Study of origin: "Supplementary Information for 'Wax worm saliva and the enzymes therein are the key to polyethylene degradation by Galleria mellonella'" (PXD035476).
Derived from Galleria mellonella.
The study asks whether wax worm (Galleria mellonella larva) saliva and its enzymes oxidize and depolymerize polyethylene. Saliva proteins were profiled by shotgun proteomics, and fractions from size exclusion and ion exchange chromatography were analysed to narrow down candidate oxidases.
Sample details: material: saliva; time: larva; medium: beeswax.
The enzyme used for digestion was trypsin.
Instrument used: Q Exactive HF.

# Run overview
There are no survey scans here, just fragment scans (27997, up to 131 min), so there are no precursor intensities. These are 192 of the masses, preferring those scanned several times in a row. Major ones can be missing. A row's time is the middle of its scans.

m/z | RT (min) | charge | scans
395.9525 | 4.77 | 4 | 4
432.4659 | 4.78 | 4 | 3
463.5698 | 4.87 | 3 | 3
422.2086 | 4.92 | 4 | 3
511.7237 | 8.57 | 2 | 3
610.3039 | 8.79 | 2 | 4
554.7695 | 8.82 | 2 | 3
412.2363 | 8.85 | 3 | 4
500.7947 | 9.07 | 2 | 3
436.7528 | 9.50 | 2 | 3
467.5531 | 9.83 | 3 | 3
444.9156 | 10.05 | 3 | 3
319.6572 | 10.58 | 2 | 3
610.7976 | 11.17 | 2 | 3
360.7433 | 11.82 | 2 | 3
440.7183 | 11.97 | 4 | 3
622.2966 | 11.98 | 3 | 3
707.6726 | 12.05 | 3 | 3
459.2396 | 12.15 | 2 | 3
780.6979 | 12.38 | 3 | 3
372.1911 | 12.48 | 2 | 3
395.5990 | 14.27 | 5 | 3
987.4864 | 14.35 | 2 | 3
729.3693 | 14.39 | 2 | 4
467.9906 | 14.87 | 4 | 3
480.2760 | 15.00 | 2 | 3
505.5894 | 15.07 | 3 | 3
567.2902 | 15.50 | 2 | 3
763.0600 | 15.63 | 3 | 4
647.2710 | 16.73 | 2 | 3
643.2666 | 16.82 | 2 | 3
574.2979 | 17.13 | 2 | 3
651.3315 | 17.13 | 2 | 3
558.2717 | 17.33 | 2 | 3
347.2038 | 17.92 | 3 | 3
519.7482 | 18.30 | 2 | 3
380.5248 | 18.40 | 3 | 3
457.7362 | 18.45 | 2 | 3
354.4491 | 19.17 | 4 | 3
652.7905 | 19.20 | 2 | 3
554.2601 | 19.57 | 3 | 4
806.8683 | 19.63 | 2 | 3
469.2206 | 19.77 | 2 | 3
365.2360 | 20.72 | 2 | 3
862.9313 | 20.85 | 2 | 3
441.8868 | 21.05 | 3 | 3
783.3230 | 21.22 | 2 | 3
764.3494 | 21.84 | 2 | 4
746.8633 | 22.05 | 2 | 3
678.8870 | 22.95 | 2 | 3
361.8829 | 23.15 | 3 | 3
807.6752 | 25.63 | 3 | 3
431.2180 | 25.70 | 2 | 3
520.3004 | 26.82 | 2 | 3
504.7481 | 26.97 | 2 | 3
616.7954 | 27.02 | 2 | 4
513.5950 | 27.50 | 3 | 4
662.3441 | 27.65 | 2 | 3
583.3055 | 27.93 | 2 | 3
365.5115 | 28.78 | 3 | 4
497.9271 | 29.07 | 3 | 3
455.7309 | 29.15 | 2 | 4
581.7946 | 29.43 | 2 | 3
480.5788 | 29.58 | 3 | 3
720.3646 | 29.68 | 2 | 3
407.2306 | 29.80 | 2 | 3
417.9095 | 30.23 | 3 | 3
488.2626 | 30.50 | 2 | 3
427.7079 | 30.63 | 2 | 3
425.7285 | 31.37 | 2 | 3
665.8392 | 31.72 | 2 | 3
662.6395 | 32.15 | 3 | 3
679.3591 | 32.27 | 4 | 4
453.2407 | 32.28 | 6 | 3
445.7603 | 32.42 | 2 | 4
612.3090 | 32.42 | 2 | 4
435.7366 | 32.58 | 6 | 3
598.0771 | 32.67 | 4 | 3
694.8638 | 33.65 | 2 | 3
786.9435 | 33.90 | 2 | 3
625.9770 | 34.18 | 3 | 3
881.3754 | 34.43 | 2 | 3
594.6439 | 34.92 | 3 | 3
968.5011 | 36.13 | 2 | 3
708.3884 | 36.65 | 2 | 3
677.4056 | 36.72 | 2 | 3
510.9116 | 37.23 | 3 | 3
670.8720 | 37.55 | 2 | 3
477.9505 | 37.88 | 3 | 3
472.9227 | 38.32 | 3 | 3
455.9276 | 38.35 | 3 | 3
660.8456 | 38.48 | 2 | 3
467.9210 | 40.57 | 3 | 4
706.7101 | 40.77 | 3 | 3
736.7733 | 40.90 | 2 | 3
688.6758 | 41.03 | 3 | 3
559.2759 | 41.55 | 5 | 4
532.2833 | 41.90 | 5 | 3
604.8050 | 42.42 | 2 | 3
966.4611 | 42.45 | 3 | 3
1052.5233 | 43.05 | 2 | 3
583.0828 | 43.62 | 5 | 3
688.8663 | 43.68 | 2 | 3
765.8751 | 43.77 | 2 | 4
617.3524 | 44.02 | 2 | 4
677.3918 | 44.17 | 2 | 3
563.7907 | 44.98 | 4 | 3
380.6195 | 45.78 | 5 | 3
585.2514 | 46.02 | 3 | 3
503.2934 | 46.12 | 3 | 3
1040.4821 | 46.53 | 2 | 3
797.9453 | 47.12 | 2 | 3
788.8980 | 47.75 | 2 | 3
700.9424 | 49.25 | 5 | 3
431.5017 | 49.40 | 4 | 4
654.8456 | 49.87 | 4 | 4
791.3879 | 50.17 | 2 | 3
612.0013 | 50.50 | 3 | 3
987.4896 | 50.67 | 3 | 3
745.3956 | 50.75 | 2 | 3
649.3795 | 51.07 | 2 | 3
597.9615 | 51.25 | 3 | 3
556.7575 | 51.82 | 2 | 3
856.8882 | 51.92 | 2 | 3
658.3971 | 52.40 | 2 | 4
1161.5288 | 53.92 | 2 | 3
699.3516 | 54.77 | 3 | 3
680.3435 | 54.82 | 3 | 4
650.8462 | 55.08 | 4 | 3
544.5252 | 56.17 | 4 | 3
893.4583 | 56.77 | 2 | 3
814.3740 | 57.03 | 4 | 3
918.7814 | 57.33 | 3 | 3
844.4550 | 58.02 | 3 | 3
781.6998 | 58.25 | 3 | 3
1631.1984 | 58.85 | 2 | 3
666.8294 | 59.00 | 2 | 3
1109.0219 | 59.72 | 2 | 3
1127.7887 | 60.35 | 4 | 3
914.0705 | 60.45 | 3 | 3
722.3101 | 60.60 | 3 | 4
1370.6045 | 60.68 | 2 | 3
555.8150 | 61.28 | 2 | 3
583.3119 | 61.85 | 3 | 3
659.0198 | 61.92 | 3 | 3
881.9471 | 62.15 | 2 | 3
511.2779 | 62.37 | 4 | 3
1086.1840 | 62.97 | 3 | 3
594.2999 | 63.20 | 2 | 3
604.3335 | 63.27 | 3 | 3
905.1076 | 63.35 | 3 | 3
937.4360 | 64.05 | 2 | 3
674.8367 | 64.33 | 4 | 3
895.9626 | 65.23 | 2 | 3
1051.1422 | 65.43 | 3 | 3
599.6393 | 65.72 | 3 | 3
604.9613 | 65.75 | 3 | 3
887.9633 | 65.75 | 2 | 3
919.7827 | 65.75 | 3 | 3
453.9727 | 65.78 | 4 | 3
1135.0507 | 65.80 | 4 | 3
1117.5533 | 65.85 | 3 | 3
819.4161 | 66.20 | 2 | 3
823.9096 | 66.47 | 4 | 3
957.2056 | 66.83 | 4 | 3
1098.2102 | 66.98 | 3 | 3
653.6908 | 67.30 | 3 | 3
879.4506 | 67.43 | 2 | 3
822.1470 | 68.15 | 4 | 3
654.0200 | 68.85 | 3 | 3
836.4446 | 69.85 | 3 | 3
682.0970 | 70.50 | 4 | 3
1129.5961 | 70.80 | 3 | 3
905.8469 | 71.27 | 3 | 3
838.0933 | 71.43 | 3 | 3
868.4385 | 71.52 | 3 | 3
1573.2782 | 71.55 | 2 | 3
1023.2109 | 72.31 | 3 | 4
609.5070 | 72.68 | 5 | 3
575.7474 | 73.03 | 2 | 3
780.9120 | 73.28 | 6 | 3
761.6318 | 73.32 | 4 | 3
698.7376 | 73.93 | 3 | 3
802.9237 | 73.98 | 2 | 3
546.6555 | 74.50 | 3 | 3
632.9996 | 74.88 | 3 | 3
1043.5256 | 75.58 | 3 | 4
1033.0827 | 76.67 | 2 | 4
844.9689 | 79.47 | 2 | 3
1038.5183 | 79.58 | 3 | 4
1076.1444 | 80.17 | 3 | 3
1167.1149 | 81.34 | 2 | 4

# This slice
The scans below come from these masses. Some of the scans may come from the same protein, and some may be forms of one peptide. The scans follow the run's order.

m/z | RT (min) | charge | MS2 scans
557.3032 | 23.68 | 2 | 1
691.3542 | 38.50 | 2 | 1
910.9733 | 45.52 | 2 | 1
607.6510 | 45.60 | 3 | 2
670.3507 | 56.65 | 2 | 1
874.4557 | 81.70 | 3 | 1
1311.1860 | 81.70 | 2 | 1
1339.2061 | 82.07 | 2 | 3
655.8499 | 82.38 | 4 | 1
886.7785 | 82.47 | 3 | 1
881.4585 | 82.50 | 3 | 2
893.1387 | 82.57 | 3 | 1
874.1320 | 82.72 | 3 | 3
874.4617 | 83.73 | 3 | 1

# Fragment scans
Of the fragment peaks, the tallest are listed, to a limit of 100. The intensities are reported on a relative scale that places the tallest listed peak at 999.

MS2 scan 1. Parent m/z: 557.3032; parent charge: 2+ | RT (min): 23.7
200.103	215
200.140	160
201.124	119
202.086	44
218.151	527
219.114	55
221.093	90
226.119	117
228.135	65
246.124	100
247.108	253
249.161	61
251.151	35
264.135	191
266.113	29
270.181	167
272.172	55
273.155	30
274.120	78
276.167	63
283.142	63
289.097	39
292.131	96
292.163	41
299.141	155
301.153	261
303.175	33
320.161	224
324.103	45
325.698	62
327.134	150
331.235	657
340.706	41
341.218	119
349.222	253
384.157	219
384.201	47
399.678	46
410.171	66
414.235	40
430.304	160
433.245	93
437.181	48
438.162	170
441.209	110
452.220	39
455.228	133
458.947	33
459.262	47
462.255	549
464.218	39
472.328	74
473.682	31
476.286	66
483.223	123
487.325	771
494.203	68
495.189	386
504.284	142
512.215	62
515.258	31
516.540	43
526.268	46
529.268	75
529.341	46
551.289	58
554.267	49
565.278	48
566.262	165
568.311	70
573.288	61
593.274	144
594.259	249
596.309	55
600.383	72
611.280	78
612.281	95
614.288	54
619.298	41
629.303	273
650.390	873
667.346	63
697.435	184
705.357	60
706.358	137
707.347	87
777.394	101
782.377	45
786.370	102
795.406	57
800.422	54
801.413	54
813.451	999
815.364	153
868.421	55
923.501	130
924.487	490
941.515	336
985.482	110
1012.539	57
Proposed peptide: TAQYYGVLAK
How sure: firm, 99%
Source protein: Arylphorin-like (LOC113516215, A0ABM3N0F0)
Peak labels: 200.140 y2-H2O; 201.124 y2-NH3; 218.151 y2; 270.181 internal-GVL; 273.155 a3; 283.142 b3-H2O; 301.153 b3; 320.161 internal-YGV; 325.698 y6++; 331.235 y3; 341.218 internal-GVLA; 384.157 internal-YYG; 430.304 y4; 433.245 internal-YGVL; 464.218 b4; 483.223 internal-YYGV; 487.325 y5; 512.215 internal-QYYG; 650.390 y6; 813.451 y7; 924.487 y8-NH3; 941.515 y8

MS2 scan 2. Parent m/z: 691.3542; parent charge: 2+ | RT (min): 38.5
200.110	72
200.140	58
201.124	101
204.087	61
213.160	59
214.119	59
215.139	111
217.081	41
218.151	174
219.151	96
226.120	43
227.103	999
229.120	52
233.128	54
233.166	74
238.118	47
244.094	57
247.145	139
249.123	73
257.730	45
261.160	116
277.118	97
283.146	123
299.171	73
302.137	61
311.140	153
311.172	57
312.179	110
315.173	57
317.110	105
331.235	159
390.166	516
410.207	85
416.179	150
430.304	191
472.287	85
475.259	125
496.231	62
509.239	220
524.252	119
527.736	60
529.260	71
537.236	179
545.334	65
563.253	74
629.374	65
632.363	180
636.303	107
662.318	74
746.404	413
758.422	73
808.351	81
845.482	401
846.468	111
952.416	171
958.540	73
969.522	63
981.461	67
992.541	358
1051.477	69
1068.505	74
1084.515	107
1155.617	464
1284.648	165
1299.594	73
Proposed peptide: PEYFVNSDVLAK
How sure: firm, 99%
Source protein: Arylphorin-like (LOC113516215, A0ABM3N0F0)
Peak labels: 200.140 y2-H2O; 201.124 y2-NH3; 213.160 internal-VL; 214.119 internal-VN; 218.151 y2; 219.151 internal-FV-CO; 227.103 b2; 247.145 internal-FV; 283.146 internal-YF-CO; 302.137 internal-SDV; 311.140 internal-YF; 317.110 internal-NSD; 331.235 y3; 390.166 b3; 410.207 internal-YFV; 416.179 internal-VNSD; 430.304 y4; 509.239 a4; 524.252 internal-YFVN; 537.236 b4; 545.334 y5; 632.363 y6; 636.303 b5; 746.404 y7; 845.482 y8; 952.416 b8; 992.541 y9; 1051.477 b9; 1155.617 y10; 1284.648 y11

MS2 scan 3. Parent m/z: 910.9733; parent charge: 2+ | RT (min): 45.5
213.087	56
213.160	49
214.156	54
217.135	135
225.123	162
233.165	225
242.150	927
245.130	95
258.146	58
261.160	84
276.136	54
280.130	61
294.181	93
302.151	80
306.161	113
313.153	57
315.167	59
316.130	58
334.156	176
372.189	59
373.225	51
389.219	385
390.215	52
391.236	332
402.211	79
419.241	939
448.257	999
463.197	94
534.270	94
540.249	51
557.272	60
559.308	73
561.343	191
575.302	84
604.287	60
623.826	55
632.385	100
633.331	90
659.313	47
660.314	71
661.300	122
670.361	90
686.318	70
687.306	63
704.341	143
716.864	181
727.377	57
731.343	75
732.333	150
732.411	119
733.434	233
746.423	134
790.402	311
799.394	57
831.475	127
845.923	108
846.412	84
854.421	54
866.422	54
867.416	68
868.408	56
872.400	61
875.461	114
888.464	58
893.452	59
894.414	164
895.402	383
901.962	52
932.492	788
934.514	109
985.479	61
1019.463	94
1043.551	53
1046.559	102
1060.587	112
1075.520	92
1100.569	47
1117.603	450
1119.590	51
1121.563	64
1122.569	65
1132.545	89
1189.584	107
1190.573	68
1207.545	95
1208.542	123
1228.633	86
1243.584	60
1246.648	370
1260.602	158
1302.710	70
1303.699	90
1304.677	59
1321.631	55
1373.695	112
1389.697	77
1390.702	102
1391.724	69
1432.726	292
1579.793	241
Proposed peptide: LQFWEK(cam)GENAIGPFK
How sure: fair, 75%
Could also be: something unlisted - speculative, 25%
Source protein: Arylphorin-like (LOC113516215, A0ABM3N0F0), if the peptide is right
Peak labels: 214.156 a2; 217.135 internal-PF-CO; 225.123 b2-NH3; 242.150 b2; 245.130 internal-PF; 276.136 internal-QF; 294.181 y2; 302.151 internal-GPF; 306.161 internal-FW-CO; 315.167 internal-EK(cam); 316.130 internal-WE; 334.156 internal-FW; 372.189 b3-NH3; 373.225 y3-H2O; 389.219 b3; 391.236 y3; 448.257 y4; 463.197 internal-FWE; 559.308 y10++; 561.343 y5; 575.302 b4; 623.826 y11++; 632.385 y6; 687.306 b5-NH3; 704.341 b5; 716.864 y12++; 746.423 y7; 790.402 y13++; 845.923 y14-NH3++; 854.421 y14++; 875.461 y8; 901.962 precursor-H2O++; 932.492 y9; 1075.520 b8; 1100.569 y10-NH3; 1117.603 y10; 1228.633 y11-H2O; 1243.584 b10-NH3; 1246.648 y11; 1260.602 b10; 1373.695 b11; 1432.726 y12; 1579.793 y13

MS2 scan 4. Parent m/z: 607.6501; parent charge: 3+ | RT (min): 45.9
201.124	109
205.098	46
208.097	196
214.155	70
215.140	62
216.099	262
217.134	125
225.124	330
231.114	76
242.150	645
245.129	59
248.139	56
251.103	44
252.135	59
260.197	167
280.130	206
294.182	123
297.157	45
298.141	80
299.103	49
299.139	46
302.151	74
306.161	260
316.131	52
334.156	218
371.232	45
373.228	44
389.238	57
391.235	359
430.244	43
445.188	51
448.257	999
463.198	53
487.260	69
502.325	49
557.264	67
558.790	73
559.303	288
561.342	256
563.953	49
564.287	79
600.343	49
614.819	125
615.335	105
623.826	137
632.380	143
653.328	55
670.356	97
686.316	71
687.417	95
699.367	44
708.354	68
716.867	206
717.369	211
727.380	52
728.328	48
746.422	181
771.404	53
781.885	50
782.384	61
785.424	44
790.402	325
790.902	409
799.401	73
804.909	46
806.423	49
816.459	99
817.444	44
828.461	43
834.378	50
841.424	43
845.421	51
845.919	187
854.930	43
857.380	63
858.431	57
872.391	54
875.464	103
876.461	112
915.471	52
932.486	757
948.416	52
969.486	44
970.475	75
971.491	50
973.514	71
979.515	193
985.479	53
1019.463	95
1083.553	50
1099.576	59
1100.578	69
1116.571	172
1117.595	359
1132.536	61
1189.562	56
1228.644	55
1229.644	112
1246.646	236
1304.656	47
Proposed peptide: LQFWEK(cam)GENAIGPFK
How sure: fair, 75%
Could also be: something unlisted - speculative, 25%
Source protein: Arylphorin-like (LOC113516215, A0ABM3N0F0), if the peptide is right
Peak labels: 214.155 a2; 217.134 internal-PF-CO; 225.124 b2-NH3; 242.150 b2; 245.129 internal-PF; 294.182 y2; 302.151 internal-GPF; 306.161 internal-FW-CO; 316.131 internal-WE; 334.156 internal-FW; 391.235 y3; 430.244 y4-H2O; 445.188 internal-FWE-H2O; 448.257 y4; 463.198 internal-FWE; 559.303 y10++; 561.342 y5; 614.819 y11-H2O++; 623.826 y11++; 632.380 y6; 708.354 y12-NH3++; 716.867 y12++; 717.369 y12++ isotope; 746.422 y7; 781.885 y13-NH3++; 782.384 y13-NH3++ isotope; 790.402 y13++; 790.902 y13++ isotope; 845.421 y14-H2O++; 845.919 y14-NH3++; 858.431 y8-NH3; 875.464 y8; 876.461 y8 isotope; 932.486 y9; 1100.578 y10-NH3; 1117.595 y10; 1189.562 b9; 1228.644 y11-H2O; 1246.646 y11

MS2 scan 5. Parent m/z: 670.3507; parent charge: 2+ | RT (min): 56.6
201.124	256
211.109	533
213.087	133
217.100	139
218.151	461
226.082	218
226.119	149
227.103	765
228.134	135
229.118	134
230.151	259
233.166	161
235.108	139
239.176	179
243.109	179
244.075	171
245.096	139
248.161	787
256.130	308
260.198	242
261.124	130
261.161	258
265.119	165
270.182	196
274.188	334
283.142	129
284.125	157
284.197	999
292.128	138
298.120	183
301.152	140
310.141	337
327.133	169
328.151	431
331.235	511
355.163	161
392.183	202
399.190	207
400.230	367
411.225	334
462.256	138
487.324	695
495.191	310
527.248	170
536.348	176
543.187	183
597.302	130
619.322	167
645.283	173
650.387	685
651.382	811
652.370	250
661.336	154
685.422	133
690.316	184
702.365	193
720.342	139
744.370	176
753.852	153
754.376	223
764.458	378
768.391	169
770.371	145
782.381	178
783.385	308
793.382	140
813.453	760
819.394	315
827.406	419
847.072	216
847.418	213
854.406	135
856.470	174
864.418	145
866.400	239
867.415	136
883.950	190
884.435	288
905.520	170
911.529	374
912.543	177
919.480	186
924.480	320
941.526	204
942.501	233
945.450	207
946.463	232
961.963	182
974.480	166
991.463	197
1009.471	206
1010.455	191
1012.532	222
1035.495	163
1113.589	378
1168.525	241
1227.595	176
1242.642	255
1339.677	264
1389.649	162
Against scan 1, the neutral mass is about 226.10 Da heavier. The peaks in common include that scan's y2, y3, y5, y6, y7 and y8. Moved by the same mass: scan 1's b3 to 527.248 (b5 here), b4 to 690.316 (b6 here).
Proposed peptide: PETAQYYGVLAK
How sure: firm, 99%
Source protein: Arylphorin-like (LOC113516215, A0ABM3N0F0)
Peak labels: 201.124 y2-NH3; 218.151 y2; 227.103 b2; 270.182 internal-GVL; 283.142 internal-TAQ-H2O; 284.197 internal-VLA; 301.152 internal-TAQ; 310.141 b3-H2O; 328.151 b3; 331.235 y3; 399.190 b4; 487.324 y5; 527.248 b5; 650.387 y6; 661.336 precursor-H2O++; 690.316 b6; 813.453 y7; 924.480 y8-NH3; 941.526 y8; 991.463 b9-H2O; 1009.471 b9; 1113.589 y10; 1242.642 y11

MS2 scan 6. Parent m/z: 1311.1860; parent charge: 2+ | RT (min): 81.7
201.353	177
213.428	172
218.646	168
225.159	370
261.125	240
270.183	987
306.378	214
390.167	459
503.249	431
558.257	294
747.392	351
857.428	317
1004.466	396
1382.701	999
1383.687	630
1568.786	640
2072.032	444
Proposed peptide: GIVLPAPYEIWPEYFVN(deam)SDVLAK
How sure: tentative, 45%
Could also be: something unlisted - tentative, 55%
Source protein: Arylphorin-like (LOC113516215, A0ABM3N0F0), if the peptide is right
Peak labels: 261.125 internal-PY; 270.183 b3; 390.167 internal-PYE; 503.249 internal-PYEI; 558.257 internal-PAPYE; 747.392 y7; 1382.701 y12; 1568.786 y13

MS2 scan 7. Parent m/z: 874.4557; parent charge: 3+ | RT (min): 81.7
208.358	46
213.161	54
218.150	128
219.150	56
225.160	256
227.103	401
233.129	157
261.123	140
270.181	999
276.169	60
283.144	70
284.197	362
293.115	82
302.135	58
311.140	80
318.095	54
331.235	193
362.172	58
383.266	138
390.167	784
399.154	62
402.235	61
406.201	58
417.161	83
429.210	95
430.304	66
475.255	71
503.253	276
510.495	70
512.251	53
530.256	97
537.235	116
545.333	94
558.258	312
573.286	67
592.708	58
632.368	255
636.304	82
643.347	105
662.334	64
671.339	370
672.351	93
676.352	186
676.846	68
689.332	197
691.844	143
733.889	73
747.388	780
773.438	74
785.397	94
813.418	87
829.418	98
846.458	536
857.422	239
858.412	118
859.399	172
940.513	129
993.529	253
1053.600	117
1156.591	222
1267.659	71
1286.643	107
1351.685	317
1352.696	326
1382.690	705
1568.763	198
Relative to scan 2, this peptide measures about 1239.65 Da heavier. Recurring here: that scan's y2, y3, y4, y5 and y6.
Proposed peptide: GIVLPAPYEIWPEYFVN(deam)SDVLAK
How sure: firm, 99%
Source protein: Arylphorin-like (LOC113516215, A0ABM3N0F0)
Peak labels: 213.161 internal-IV; 218.150 y2; 227.103 internal-PE; 233.129 internal-PY-CO; 261.123 internal-PY; 270.181 b3; 283.144 internal-YF-CO; 284.197 internal-VLA; 293.115 internal-YE; 302.135 internal-VN(deam)S; 311.140 internal-YF; 318.095 internal-N(deam)SD; 331.235 y3; 362.172 internal-FVN(deam); 383.266 b4; 390.167 internal-PYE; 406.201 internal-YEI; 417.161 internal-VN(deam)SD; 430.304 y4; 503.253 internal-PYEI; 537.235 internal-PEYF; 545.333 y5; 558.258 internal-PAPYE; 632.368 y6; 636.304 internal-PEYFV; 671.339 internal-PAPYEI; 689.332 internal-PYEIW; 691.844 y12++; 747.388 y7; 846.458 y8; 940.513 b9; 993.529 y9; 1053.600 b10; 1156.591 y10; 1382.690 y12; 1568.763 y13

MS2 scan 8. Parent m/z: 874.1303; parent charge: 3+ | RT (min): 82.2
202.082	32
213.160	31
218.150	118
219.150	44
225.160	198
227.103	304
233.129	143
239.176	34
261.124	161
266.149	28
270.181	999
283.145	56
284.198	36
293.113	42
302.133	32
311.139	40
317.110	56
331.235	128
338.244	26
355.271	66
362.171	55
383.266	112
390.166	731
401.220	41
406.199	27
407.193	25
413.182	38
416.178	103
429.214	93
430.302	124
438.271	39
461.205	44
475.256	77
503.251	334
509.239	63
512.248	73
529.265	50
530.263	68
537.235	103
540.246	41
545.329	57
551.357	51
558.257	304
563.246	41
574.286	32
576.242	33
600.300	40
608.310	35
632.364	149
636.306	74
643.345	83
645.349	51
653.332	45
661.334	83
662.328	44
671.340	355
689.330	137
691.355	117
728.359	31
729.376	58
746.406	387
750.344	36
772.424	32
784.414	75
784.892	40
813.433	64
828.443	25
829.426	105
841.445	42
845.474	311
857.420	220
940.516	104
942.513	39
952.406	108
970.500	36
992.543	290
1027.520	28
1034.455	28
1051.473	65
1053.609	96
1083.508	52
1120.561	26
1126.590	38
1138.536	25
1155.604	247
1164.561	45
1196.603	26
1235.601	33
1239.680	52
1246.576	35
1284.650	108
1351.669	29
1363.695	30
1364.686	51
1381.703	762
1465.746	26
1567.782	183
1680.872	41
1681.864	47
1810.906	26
Relative to scan 7, this peptide measures about 0.98 Da lighter. Recurring here: scan 7's b4, b9, b10, y2, y3, y4, y5 and y6. Shifted by that mass: scan 7's y7 to 746.406, y8 to 845.474, y9 to 992.543, y10 to 1155.604, y12 to 1381.703.
Proposed peptide: GIVLPAPYEIWPEYFVNSDVLAK
How sure: firm, 99%
Source protein: Arylphorin-like (LOC113516215, A0ABM3N0F0)
Peak labels: 202.082 internal-NS; 213.160 internal-IV; 218.150 y2; 227.103 internal-PE; 233.129 internal-PY-CO; 261.124 internal-PY; 266.149 internal-PAP; 270.181 b3; 283.145 internal-YF-CO; 284.198 internal-VLA; 293.113 internal-YE; 302.133 internal-SDV; 311.139 internal-YF; 317.110 internal-NSD; 331.235 y3; 355.271 a4; 383.266 b4; 390.166 internal-PYE; 406.199 internal-YEI; 413.182 internal-WPE; 416.178 internal-VNSD; 429.214 internal-EIW; 430.302 y4; 461.205 internal-APYE; 503.251 internal-PYEI; 537.235 internal-PEYF; 545.329 y5; 551.357 b6; 558.257 internal-PAPYE; 576.242 internal-WPEY; 632.364 y6; 636.306 internal-PEYFV; 671.340 internal-PAPYEI; 689.330 internal-PYEIW; 691.355 y12++; 729.376 y7-NH3; 746.406 y7; 750.344 internal-PEYFVN; 828.443 y8-NH3; 845.474 y8; 940.516 b9; 992.543 y9; 1053.609 b10; 1155.604 y10; 1239.680 b11; 1284.650 y11; 1363.695 y12-H2O; 1364.686 y12-NH3; 1381.703 y12; 1567.782 y13; 1680.872 y14; 1681.864 y14 isotope

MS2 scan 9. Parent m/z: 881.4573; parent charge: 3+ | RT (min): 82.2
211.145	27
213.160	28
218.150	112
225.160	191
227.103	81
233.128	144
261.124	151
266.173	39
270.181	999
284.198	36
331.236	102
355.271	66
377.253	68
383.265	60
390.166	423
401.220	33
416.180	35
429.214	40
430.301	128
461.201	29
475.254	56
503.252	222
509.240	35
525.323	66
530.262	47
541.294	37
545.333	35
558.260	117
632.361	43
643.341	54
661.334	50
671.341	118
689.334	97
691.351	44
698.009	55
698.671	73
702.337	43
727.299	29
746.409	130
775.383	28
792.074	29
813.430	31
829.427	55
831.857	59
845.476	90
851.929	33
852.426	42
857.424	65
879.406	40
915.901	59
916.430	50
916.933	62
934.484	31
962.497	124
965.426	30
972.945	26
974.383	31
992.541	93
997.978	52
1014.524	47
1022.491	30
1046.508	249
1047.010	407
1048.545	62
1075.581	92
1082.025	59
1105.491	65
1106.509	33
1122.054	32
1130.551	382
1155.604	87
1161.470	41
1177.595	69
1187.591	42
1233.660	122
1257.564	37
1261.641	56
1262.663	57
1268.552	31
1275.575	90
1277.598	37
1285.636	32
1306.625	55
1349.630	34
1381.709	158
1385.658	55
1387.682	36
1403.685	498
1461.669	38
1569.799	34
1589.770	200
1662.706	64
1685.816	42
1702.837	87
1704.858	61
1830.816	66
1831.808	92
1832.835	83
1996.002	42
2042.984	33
Against scan 8, this peptide measures about 21.98 Da heavier. Shared peaks include scan 8's y3, y4, y5, y6, y7, y8, y9 and y10. Shifted by that mass, divided by the ion's charge: scan 8's y11 to 1306.625, y12 to 1403.685, y12++ to 702.337, y13 to 1589.770, y14 to 1702.837.
Proposed peptide: GIVLPAPYEIWPEYFVNSDVLAK with a sodium ion in place of a proton (+21.982 Da); the site is not settled
How sure: good, 90%
Source protein: Arylphorin-like (LOC113516215, A0ABM3N0F0)
Peak labels: 211.145 internal-LP; 213.160 internal-IV; 218.150 y2; 233.128 internal-PY-CO; 261.124 internal-PY; 270.181 b3; 284.198 internal-VLA; 331.236 y3; 355.271 a4; 383.265 b4; 390.166 internal-PYE; 416.180 internal-VNSD; 429.214 internal-EIW; 430.301 y4; 461.201 internal-APYE; 503.252 internal-PYEI; 545.333 y5; 558.260 internal-PAPYE; 632.361 y6; 671.341 internal-PAPYEI; 689.334 internal-PYEIW; 702.337 y12++; 746.409 y7; 845.476 y8; 851.929 y14++; 852.426 y14++ isotope; 992.541 y9; 997.978 y16++; 1046.508 y17++; 1047.010 y17++ isotope; 1082.025 y18++; 1122.054 y19-NH3++; 1130.551 y19++; 1155.604 y10; 1306.625 y11; 1385.658 y12-H2O; 1403.685 y12; 1589.770 y13; 1685.816 y14-NH3; 1702.837 y14

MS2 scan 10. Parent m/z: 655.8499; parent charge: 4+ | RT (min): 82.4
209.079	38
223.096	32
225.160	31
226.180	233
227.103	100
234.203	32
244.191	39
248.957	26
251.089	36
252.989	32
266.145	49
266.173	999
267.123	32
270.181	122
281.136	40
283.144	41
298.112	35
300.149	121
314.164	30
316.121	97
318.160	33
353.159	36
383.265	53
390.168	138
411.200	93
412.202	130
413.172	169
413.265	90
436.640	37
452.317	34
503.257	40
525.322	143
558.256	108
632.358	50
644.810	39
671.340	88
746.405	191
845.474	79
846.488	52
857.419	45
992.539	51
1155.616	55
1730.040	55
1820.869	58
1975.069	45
Same neutral mass as scan 8, in a different charge state and at about the same time. The peaks in common include that scan's b3, b4, y6, y7, y8 and y9.
Proposed peptide: GIVLPAPYEIWPEYFVNSDVLAK
How sure: good, 90%
Source protein: Arylphorin-like (LOC113516215, A0ABM3N0F0)
Peak labels: 270.181 b3; 383.265 b4; 632.358 y6; 746.405 y7; 845.474 y8; 992.539 y9

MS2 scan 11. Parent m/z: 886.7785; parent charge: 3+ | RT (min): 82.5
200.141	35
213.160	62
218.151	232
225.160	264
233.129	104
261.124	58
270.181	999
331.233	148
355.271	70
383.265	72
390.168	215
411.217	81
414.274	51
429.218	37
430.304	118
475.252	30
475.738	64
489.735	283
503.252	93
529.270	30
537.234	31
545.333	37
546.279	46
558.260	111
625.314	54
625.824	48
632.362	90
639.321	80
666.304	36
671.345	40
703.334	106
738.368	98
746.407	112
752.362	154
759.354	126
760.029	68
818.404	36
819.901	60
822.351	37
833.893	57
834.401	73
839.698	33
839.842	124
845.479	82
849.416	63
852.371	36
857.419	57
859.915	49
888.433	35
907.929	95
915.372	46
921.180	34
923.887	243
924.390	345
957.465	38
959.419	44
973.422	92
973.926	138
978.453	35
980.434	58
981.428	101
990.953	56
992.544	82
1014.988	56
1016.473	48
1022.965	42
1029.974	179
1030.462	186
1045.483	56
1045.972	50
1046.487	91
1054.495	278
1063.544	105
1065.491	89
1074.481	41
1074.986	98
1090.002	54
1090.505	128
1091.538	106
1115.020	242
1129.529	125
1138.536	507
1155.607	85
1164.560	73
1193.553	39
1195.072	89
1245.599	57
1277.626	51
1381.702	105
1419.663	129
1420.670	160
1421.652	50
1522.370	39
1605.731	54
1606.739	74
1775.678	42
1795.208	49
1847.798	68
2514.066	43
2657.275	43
Compared with scan 10, this peptide measures about 37.94 Da heavier. The peaks in common include that scan's b3, b4, y6, y7, y8 and y9.
Proposed peptide: GIVLPAPYEIWPEYFVNSDVLAK, carrying a calcium ion in place of two protons (+37.947 Da) at an undetermined site
How sure: good, 90%
Source protein: Arylphorin-like (LOC113516215, A0ABM3N0F0)
Peak labels: 200.141 y2-H2O; 218.151 y2; 270.181 b3; 331.233 y3; 355.271 a4; 383.265 b4; 390.168 internal-PEY; 430.304 y4; 537.234 internal-PEYF; 545.333 y5; 632.362 y6; 746.407 y7; 845.479 y8; 978.453 b9; 992.544 y9; 1045.483 y17-H2O++; 1045.972 y17-NH3++; 1054.495 y17++; 1090.002 y18++; 1090.505 y18++ isotope; 1091.538 b10; 1129.529 y19-H2O++; 1138.536 y19++; 1155.607 y10; 1195.072 y20++; 1277.626 b11; 1381.702 y12

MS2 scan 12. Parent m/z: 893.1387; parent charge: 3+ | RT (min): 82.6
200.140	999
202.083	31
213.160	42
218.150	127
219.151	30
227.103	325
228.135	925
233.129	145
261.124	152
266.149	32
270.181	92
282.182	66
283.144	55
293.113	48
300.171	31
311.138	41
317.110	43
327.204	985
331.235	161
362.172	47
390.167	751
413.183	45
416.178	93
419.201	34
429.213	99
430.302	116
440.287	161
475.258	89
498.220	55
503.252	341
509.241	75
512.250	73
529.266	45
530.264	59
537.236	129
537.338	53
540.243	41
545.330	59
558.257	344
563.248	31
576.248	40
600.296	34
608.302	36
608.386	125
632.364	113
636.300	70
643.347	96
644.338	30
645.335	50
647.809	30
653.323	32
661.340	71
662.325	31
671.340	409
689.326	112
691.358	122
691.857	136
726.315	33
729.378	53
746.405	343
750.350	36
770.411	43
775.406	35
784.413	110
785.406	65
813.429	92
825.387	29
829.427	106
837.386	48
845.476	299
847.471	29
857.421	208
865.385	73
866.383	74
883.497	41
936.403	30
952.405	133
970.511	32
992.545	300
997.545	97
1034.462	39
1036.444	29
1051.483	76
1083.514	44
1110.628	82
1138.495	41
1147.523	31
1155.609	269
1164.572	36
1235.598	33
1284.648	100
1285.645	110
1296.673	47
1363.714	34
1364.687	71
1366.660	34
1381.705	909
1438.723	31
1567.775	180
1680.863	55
Relative to scan 10, this peptide measures about 57.02 Da heavier. The peaks in common include that scan's y6, y7, y8 and y9. Shifted by that mass: that scan's b3 to 327.204, b4 to 440.287.
Proposed peptide: (cam)-GIVLPAPYEIWPEYFVNSDVLAK
How sure: fair, 75%
Could also be: something unlisted - speculative, 25%
Source protein: Arylphorin-like (LOC113516215, A0ABM3N0F0), if the peptide is right
Peak labels: 200.140 a2; 202.083 internal-NS; 213.160 internal-IV; 218.150 y2; 219.151 y2 isotope; 227.103 internal-PE; 228.135 b2; 233.129 internal-PY-CO; 261.124 internal-PY; 266.149 internal-PAP; 282.182 internal-LPA; 283.144 internal-YF-CO; 293.113 internal-YE; 300.171 internal-IW; 311.138 internal-YF; 317.110 internal-NSD; 327.204 b3; 331.235 y3; 390.167 internal-PYE; 413.183 internal-WPE; 416.178 internal-VNSD; 429.213 internal-EIW; 430.302 y4; 440.287 b4; 503.252 internal-PYEI; 537.236 internal-PEYF; 537.338 b5; 545.330 y5; 558.257 internal-PAPYE; 576.248 internal-WPEY; 608.386 b6; 632.364 y6; 636.300 internal-PEYFV; 671.340 internal-PAPYEI; 689.326 internal-PYEIW; 691.358 y12++; 691.857 y12++ isotope; 729.378 y7-NH3; 746.405 y7; 750.350 internal-PEYFVN; 845.476 y8; 992.545 y9; 997.545 b9; 1110.628 b10; 1155.609 y10; 1284.648 y11; 1285.645 y11 isotope; 1364.687 y12-NH3; 1381.705 y12; 1567.775 y13; 1680.863 y14

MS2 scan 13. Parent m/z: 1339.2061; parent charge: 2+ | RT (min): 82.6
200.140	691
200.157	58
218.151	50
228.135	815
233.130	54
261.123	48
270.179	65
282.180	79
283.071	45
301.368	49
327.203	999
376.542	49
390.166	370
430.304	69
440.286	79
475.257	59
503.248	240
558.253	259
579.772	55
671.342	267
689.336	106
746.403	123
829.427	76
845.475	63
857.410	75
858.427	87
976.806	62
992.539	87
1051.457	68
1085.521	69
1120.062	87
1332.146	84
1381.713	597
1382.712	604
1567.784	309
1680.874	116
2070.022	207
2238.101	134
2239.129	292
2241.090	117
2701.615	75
Relative to scan 10, this peptide measures about 57.03 Da heavier. Shared peaks include that scan's y7, y8 and y9. Moved by the same mass: that scan's b3 to 327.203, b4 to 440.286.
Proposed peptide: (cam)-GIVLPAPYEIWPEYFVNSDVLAK
How sure: fair, 70%
Could also be: something unlisted - speculative, 30%
Source protein: Arylphorin-like (LOC113516215, A0ABM3N0F0), if the peptide is right
Peak labels: 200.140 a2; 218.151 y2; 228.135 b2; 233.130 internal-PY-CO; 261.123 internal-PY; 282.180 internal-LPA; 327.203 b3; 390.166 internal-PYE; 430.304 y4; 440.286 b4; 503.248 internal-PYEI; 671.342 internal-PAPYEI; 689.336 internal-PYEIW; 746.403 y7; 845.475 y8; 992.539 y9; 1381.713 y12; 1382.712 y12 isotope; 1567.784 y13; 1680.874 y14; 2070.022 y17; 2238.101 y19

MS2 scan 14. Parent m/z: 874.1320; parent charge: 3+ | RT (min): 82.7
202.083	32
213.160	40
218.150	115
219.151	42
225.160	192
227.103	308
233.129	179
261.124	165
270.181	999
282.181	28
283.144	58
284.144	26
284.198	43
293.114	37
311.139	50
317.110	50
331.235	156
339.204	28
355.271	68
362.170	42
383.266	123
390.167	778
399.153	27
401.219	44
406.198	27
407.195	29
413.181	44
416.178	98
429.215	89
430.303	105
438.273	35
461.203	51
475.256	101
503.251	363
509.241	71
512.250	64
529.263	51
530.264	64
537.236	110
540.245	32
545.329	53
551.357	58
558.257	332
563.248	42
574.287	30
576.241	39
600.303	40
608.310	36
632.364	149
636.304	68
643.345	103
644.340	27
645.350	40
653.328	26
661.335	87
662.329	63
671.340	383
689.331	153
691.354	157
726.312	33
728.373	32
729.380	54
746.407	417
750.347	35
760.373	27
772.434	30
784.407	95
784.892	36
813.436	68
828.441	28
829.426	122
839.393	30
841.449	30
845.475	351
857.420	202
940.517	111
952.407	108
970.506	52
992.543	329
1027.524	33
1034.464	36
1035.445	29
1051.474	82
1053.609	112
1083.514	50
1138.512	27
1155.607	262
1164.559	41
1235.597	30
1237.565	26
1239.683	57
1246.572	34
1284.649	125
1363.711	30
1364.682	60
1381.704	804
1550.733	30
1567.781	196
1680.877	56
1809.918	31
The same neutral mass as scan 10, at another charge and at about the same time. Shared peaks include that scan's b3, b4, y6, y7, y8 and y9.
Proposed peptide: GIVLPAPYEIWPEYFVNSDVLAK
How sure: firm, 99%
Source protein: Arylphorin-like (LOC113516215, A0ABM3N0F0)
Peak labels: 202.083 internal-NS; 213.160 internal-IV; 218.150 y2; 227.103 internal-PE; 233.129 internal-PY-CO; 261.124 internal-PY; 270.181 b3; 282.181 internal-LPA; 283.144 internal-YF-CO; 284.198 internal-VLA; 293.114 internal-YE; 311.139 internal-YF; 317.110 internal-NSD; 331.235 y3; 355.271 a4; 383.266 b4; 390.167 internal-PYE; 406.198 internal-YEI; 413.181 internal-WPE; 416.178 internal-VNSD; 429.215 internal-EIW; 430.303 y4; 461.203 internal-APYE; 503.251 internal-PYEI; 537.236 internal-PEYF; 545.329 y5; 551.357 b6; 558.257 internal-PAPYE; 632.364 y6; 636.304 internal-PEYFV; 671.340 internal-PAPYEI; 689.331 internal-PYEIW; 691.354 y12++; 729.380 y7-NH3; 746.407 y7; 750.347 internal-PEYFVN; 784.407 y20+++; 828.441 y8-NH3; 845.475 y8; 940.517 b9; 992.543 y9; 1053.609 b10; 1155.607 y10; 1239.683 b11; 1284.649 y11; 1364.682 y12-NH3; 1381.704 y12; 1567.781 y13; 1680.877 y14; 1809.918 y15

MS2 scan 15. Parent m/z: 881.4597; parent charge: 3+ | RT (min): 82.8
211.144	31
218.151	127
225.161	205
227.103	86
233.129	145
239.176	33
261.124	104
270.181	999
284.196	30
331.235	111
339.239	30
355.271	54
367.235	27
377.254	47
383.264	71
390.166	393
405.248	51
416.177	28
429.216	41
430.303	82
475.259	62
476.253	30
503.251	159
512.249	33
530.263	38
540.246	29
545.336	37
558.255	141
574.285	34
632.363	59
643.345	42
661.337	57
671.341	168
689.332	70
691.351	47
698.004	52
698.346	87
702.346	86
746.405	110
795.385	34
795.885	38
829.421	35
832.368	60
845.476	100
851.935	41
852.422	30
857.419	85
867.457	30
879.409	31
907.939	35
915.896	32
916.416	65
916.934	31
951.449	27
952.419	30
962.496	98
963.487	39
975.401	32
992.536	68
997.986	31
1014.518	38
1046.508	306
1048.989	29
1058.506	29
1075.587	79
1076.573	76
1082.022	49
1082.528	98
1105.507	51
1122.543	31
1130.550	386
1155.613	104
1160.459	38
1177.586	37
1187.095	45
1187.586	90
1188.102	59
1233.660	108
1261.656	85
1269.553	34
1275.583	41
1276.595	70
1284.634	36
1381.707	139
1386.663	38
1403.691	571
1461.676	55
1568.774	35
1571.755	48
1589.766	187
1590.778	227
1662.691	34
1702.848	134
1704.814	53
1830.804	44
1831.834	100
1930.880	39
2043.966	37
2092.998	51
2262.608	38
The same neutral mass and time as scan 9, whose y12++, y13, y14, y14++, y16++, y17++, y18++ and y19++ recur. So it is probably the same peptide, though this scan can't settle it alone.
Proposed peptide: no peptide assigned

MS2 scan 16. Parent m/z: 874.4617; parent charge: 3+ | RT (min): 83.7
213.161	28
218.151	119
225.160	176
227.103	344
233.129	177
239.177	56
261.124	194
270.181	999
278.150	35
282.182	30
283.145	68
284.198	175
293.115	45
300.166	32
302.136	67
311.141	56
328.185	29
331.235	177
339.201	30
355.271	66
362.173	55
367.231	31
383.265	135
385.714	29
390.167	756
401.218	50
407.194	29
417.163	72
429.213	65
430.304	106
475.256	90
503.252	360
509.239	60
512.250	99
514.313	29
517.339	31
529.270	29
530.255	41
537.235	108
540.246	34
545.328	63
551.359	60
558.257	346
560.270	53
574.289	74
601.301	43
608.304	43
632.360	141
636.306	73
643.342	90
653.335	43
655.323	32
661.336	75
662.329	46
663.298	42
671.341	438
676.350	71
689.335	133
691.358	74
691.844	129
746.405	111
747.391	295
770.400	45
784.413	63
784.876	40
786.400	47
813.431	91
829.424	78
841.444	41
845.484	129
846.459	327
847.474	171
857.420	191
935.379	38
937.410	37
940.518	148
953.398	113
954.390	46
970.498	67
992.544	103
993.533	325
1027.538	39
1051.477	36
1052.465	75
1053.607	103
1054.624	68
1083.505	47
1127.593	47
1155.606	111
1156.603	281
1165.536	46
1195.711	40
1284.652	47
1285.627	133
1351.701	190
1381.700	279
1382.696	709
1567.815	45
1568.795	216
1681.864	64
Same precursor as scan 7, but 2 min later. Shared peaks include scan 7's y5, y6, y7, y8, y9, y10, y12 and y12++.
Proposed peptide: GIVLPAPYEIWPEYFVN(deam)SDVLAK
How sure: firm, 98%
Source protein: Arylphorin-like (LOC113516215, A0ABM3N0F0)
Peak labels: 218.151 y2; 270.181 b3; 282.182 internal-LPA; 284.198 internal-VLA; 302.136 internal-VN(deam)S; 331.235 y3; 355.271 a4; 362.173 internal-FVN(deam); 383.265 b4; 390.167 internal-PYE; 417.163 internal-VN(deam)SD; 429.213 internal-EIW; 430.304 y4; 503.252 internal-PYEI; 537.235 internal-PEYF; 545.328 y5; 551.359 b6; 558.257 internal-PAPYE; 632.360 y6; 636.306 internal-PEYFV; 671.341 internal-PAPYEI; 689.335 internal-PYEIW; 691.844 y12++; 747.391 y7; 784.876 y13++; 829.424 y8-NH3; 841.444 y14++; 846.459 y8; 940.518 b9; 993.533 y9; 1053.607 b10; 1156.603 y10; 1285.627 y11; 1382.696 y12; 1681.864 y14

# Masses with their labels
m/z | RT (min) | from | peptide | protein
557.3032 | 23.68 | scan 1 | TAQYYGVLAK | Arylphorin-like (A0ABM3N0F0)
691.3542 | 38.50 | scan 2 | PEYFVNSDVLAK | Arylphorin-like (A0ABM3N0F0)
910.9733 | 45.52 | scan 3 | LQFWEK(cam)GENAIGPFK (uncertain) | Arylphorin-like (A0ABM3N0F0), if the peptide is right
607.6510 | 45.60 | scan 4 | LQFWEK(cam)GENAIGPFK (uncertain) | Arylphorin-like (A0ABM3N0F0), if the peptide is right
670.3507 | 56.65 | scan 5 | PETAQYYGVLAK | Arylphorin-like (A0ABM3N0F0)
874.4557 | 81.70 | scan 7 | GIVLPAPYEIWPEYFVN(deam)SDVLAK | Arylphorin-like (A0ABM3N0F0)
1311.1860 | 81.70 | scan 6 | GIVLPAPYEIWPEYFVN(deam)SDVLAK (only a guess) | Arylphorin-like (A0ABM3N0F0), if the peptide is right
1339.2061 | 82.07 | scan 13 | (cam)-GIVLPAPYEIWPEYFVNSDVLAK (uncertain) | Arylphorin-like (A0ABM3N0F0), if the peptide is right
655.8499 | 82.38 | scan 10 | GIVLPAPYEIWPEYFVNSDVLAK | Arylphorin-like (A0ABM3N0F0)
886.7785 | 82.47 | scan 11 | GIVLPAPYEIWPEYFVNSDVLAK with a calcium ion in place of two protons (+37.947 Da) (unlocalised) | Arylphorin-like (A0ABM3N0F0)
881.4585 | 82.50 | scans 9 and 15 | GIVLPAPYEIWPEYFVNSDVLAK with a sodium ion in place of a proton (+21.982 Da); the site is not settled | Arylphorin-like (A0ABM3N0F0)
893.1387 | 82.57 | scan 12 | (cam)-GIVLPAPYEIWPEYFVNSDVLAK (uncertain) | Arylphorin-like (A0ABM3N0F0), if the peptide is right
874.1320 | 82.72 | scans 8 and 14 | GIVLPAPYEIWPEYFVNSDVLAK | Arylphorin-like (A0ABM3N0F0)
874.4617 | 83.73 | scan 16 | GIVLPAPYEIWPEYFVN(deam)SDVLAK | Arylphorin-like (A0ABM3N0F0)

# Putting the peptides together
- Scans 1, 2, 5, 7, 8, 9, 10, 11, 14 and 16: 4 peptides of Arylphorin-like (LOC113516215, A0ABM3N0F0). These scans cover residues 156-178 and 191-202 of its 700 residues. Scans 3, 4, 6, 12 and 13 may belong here too.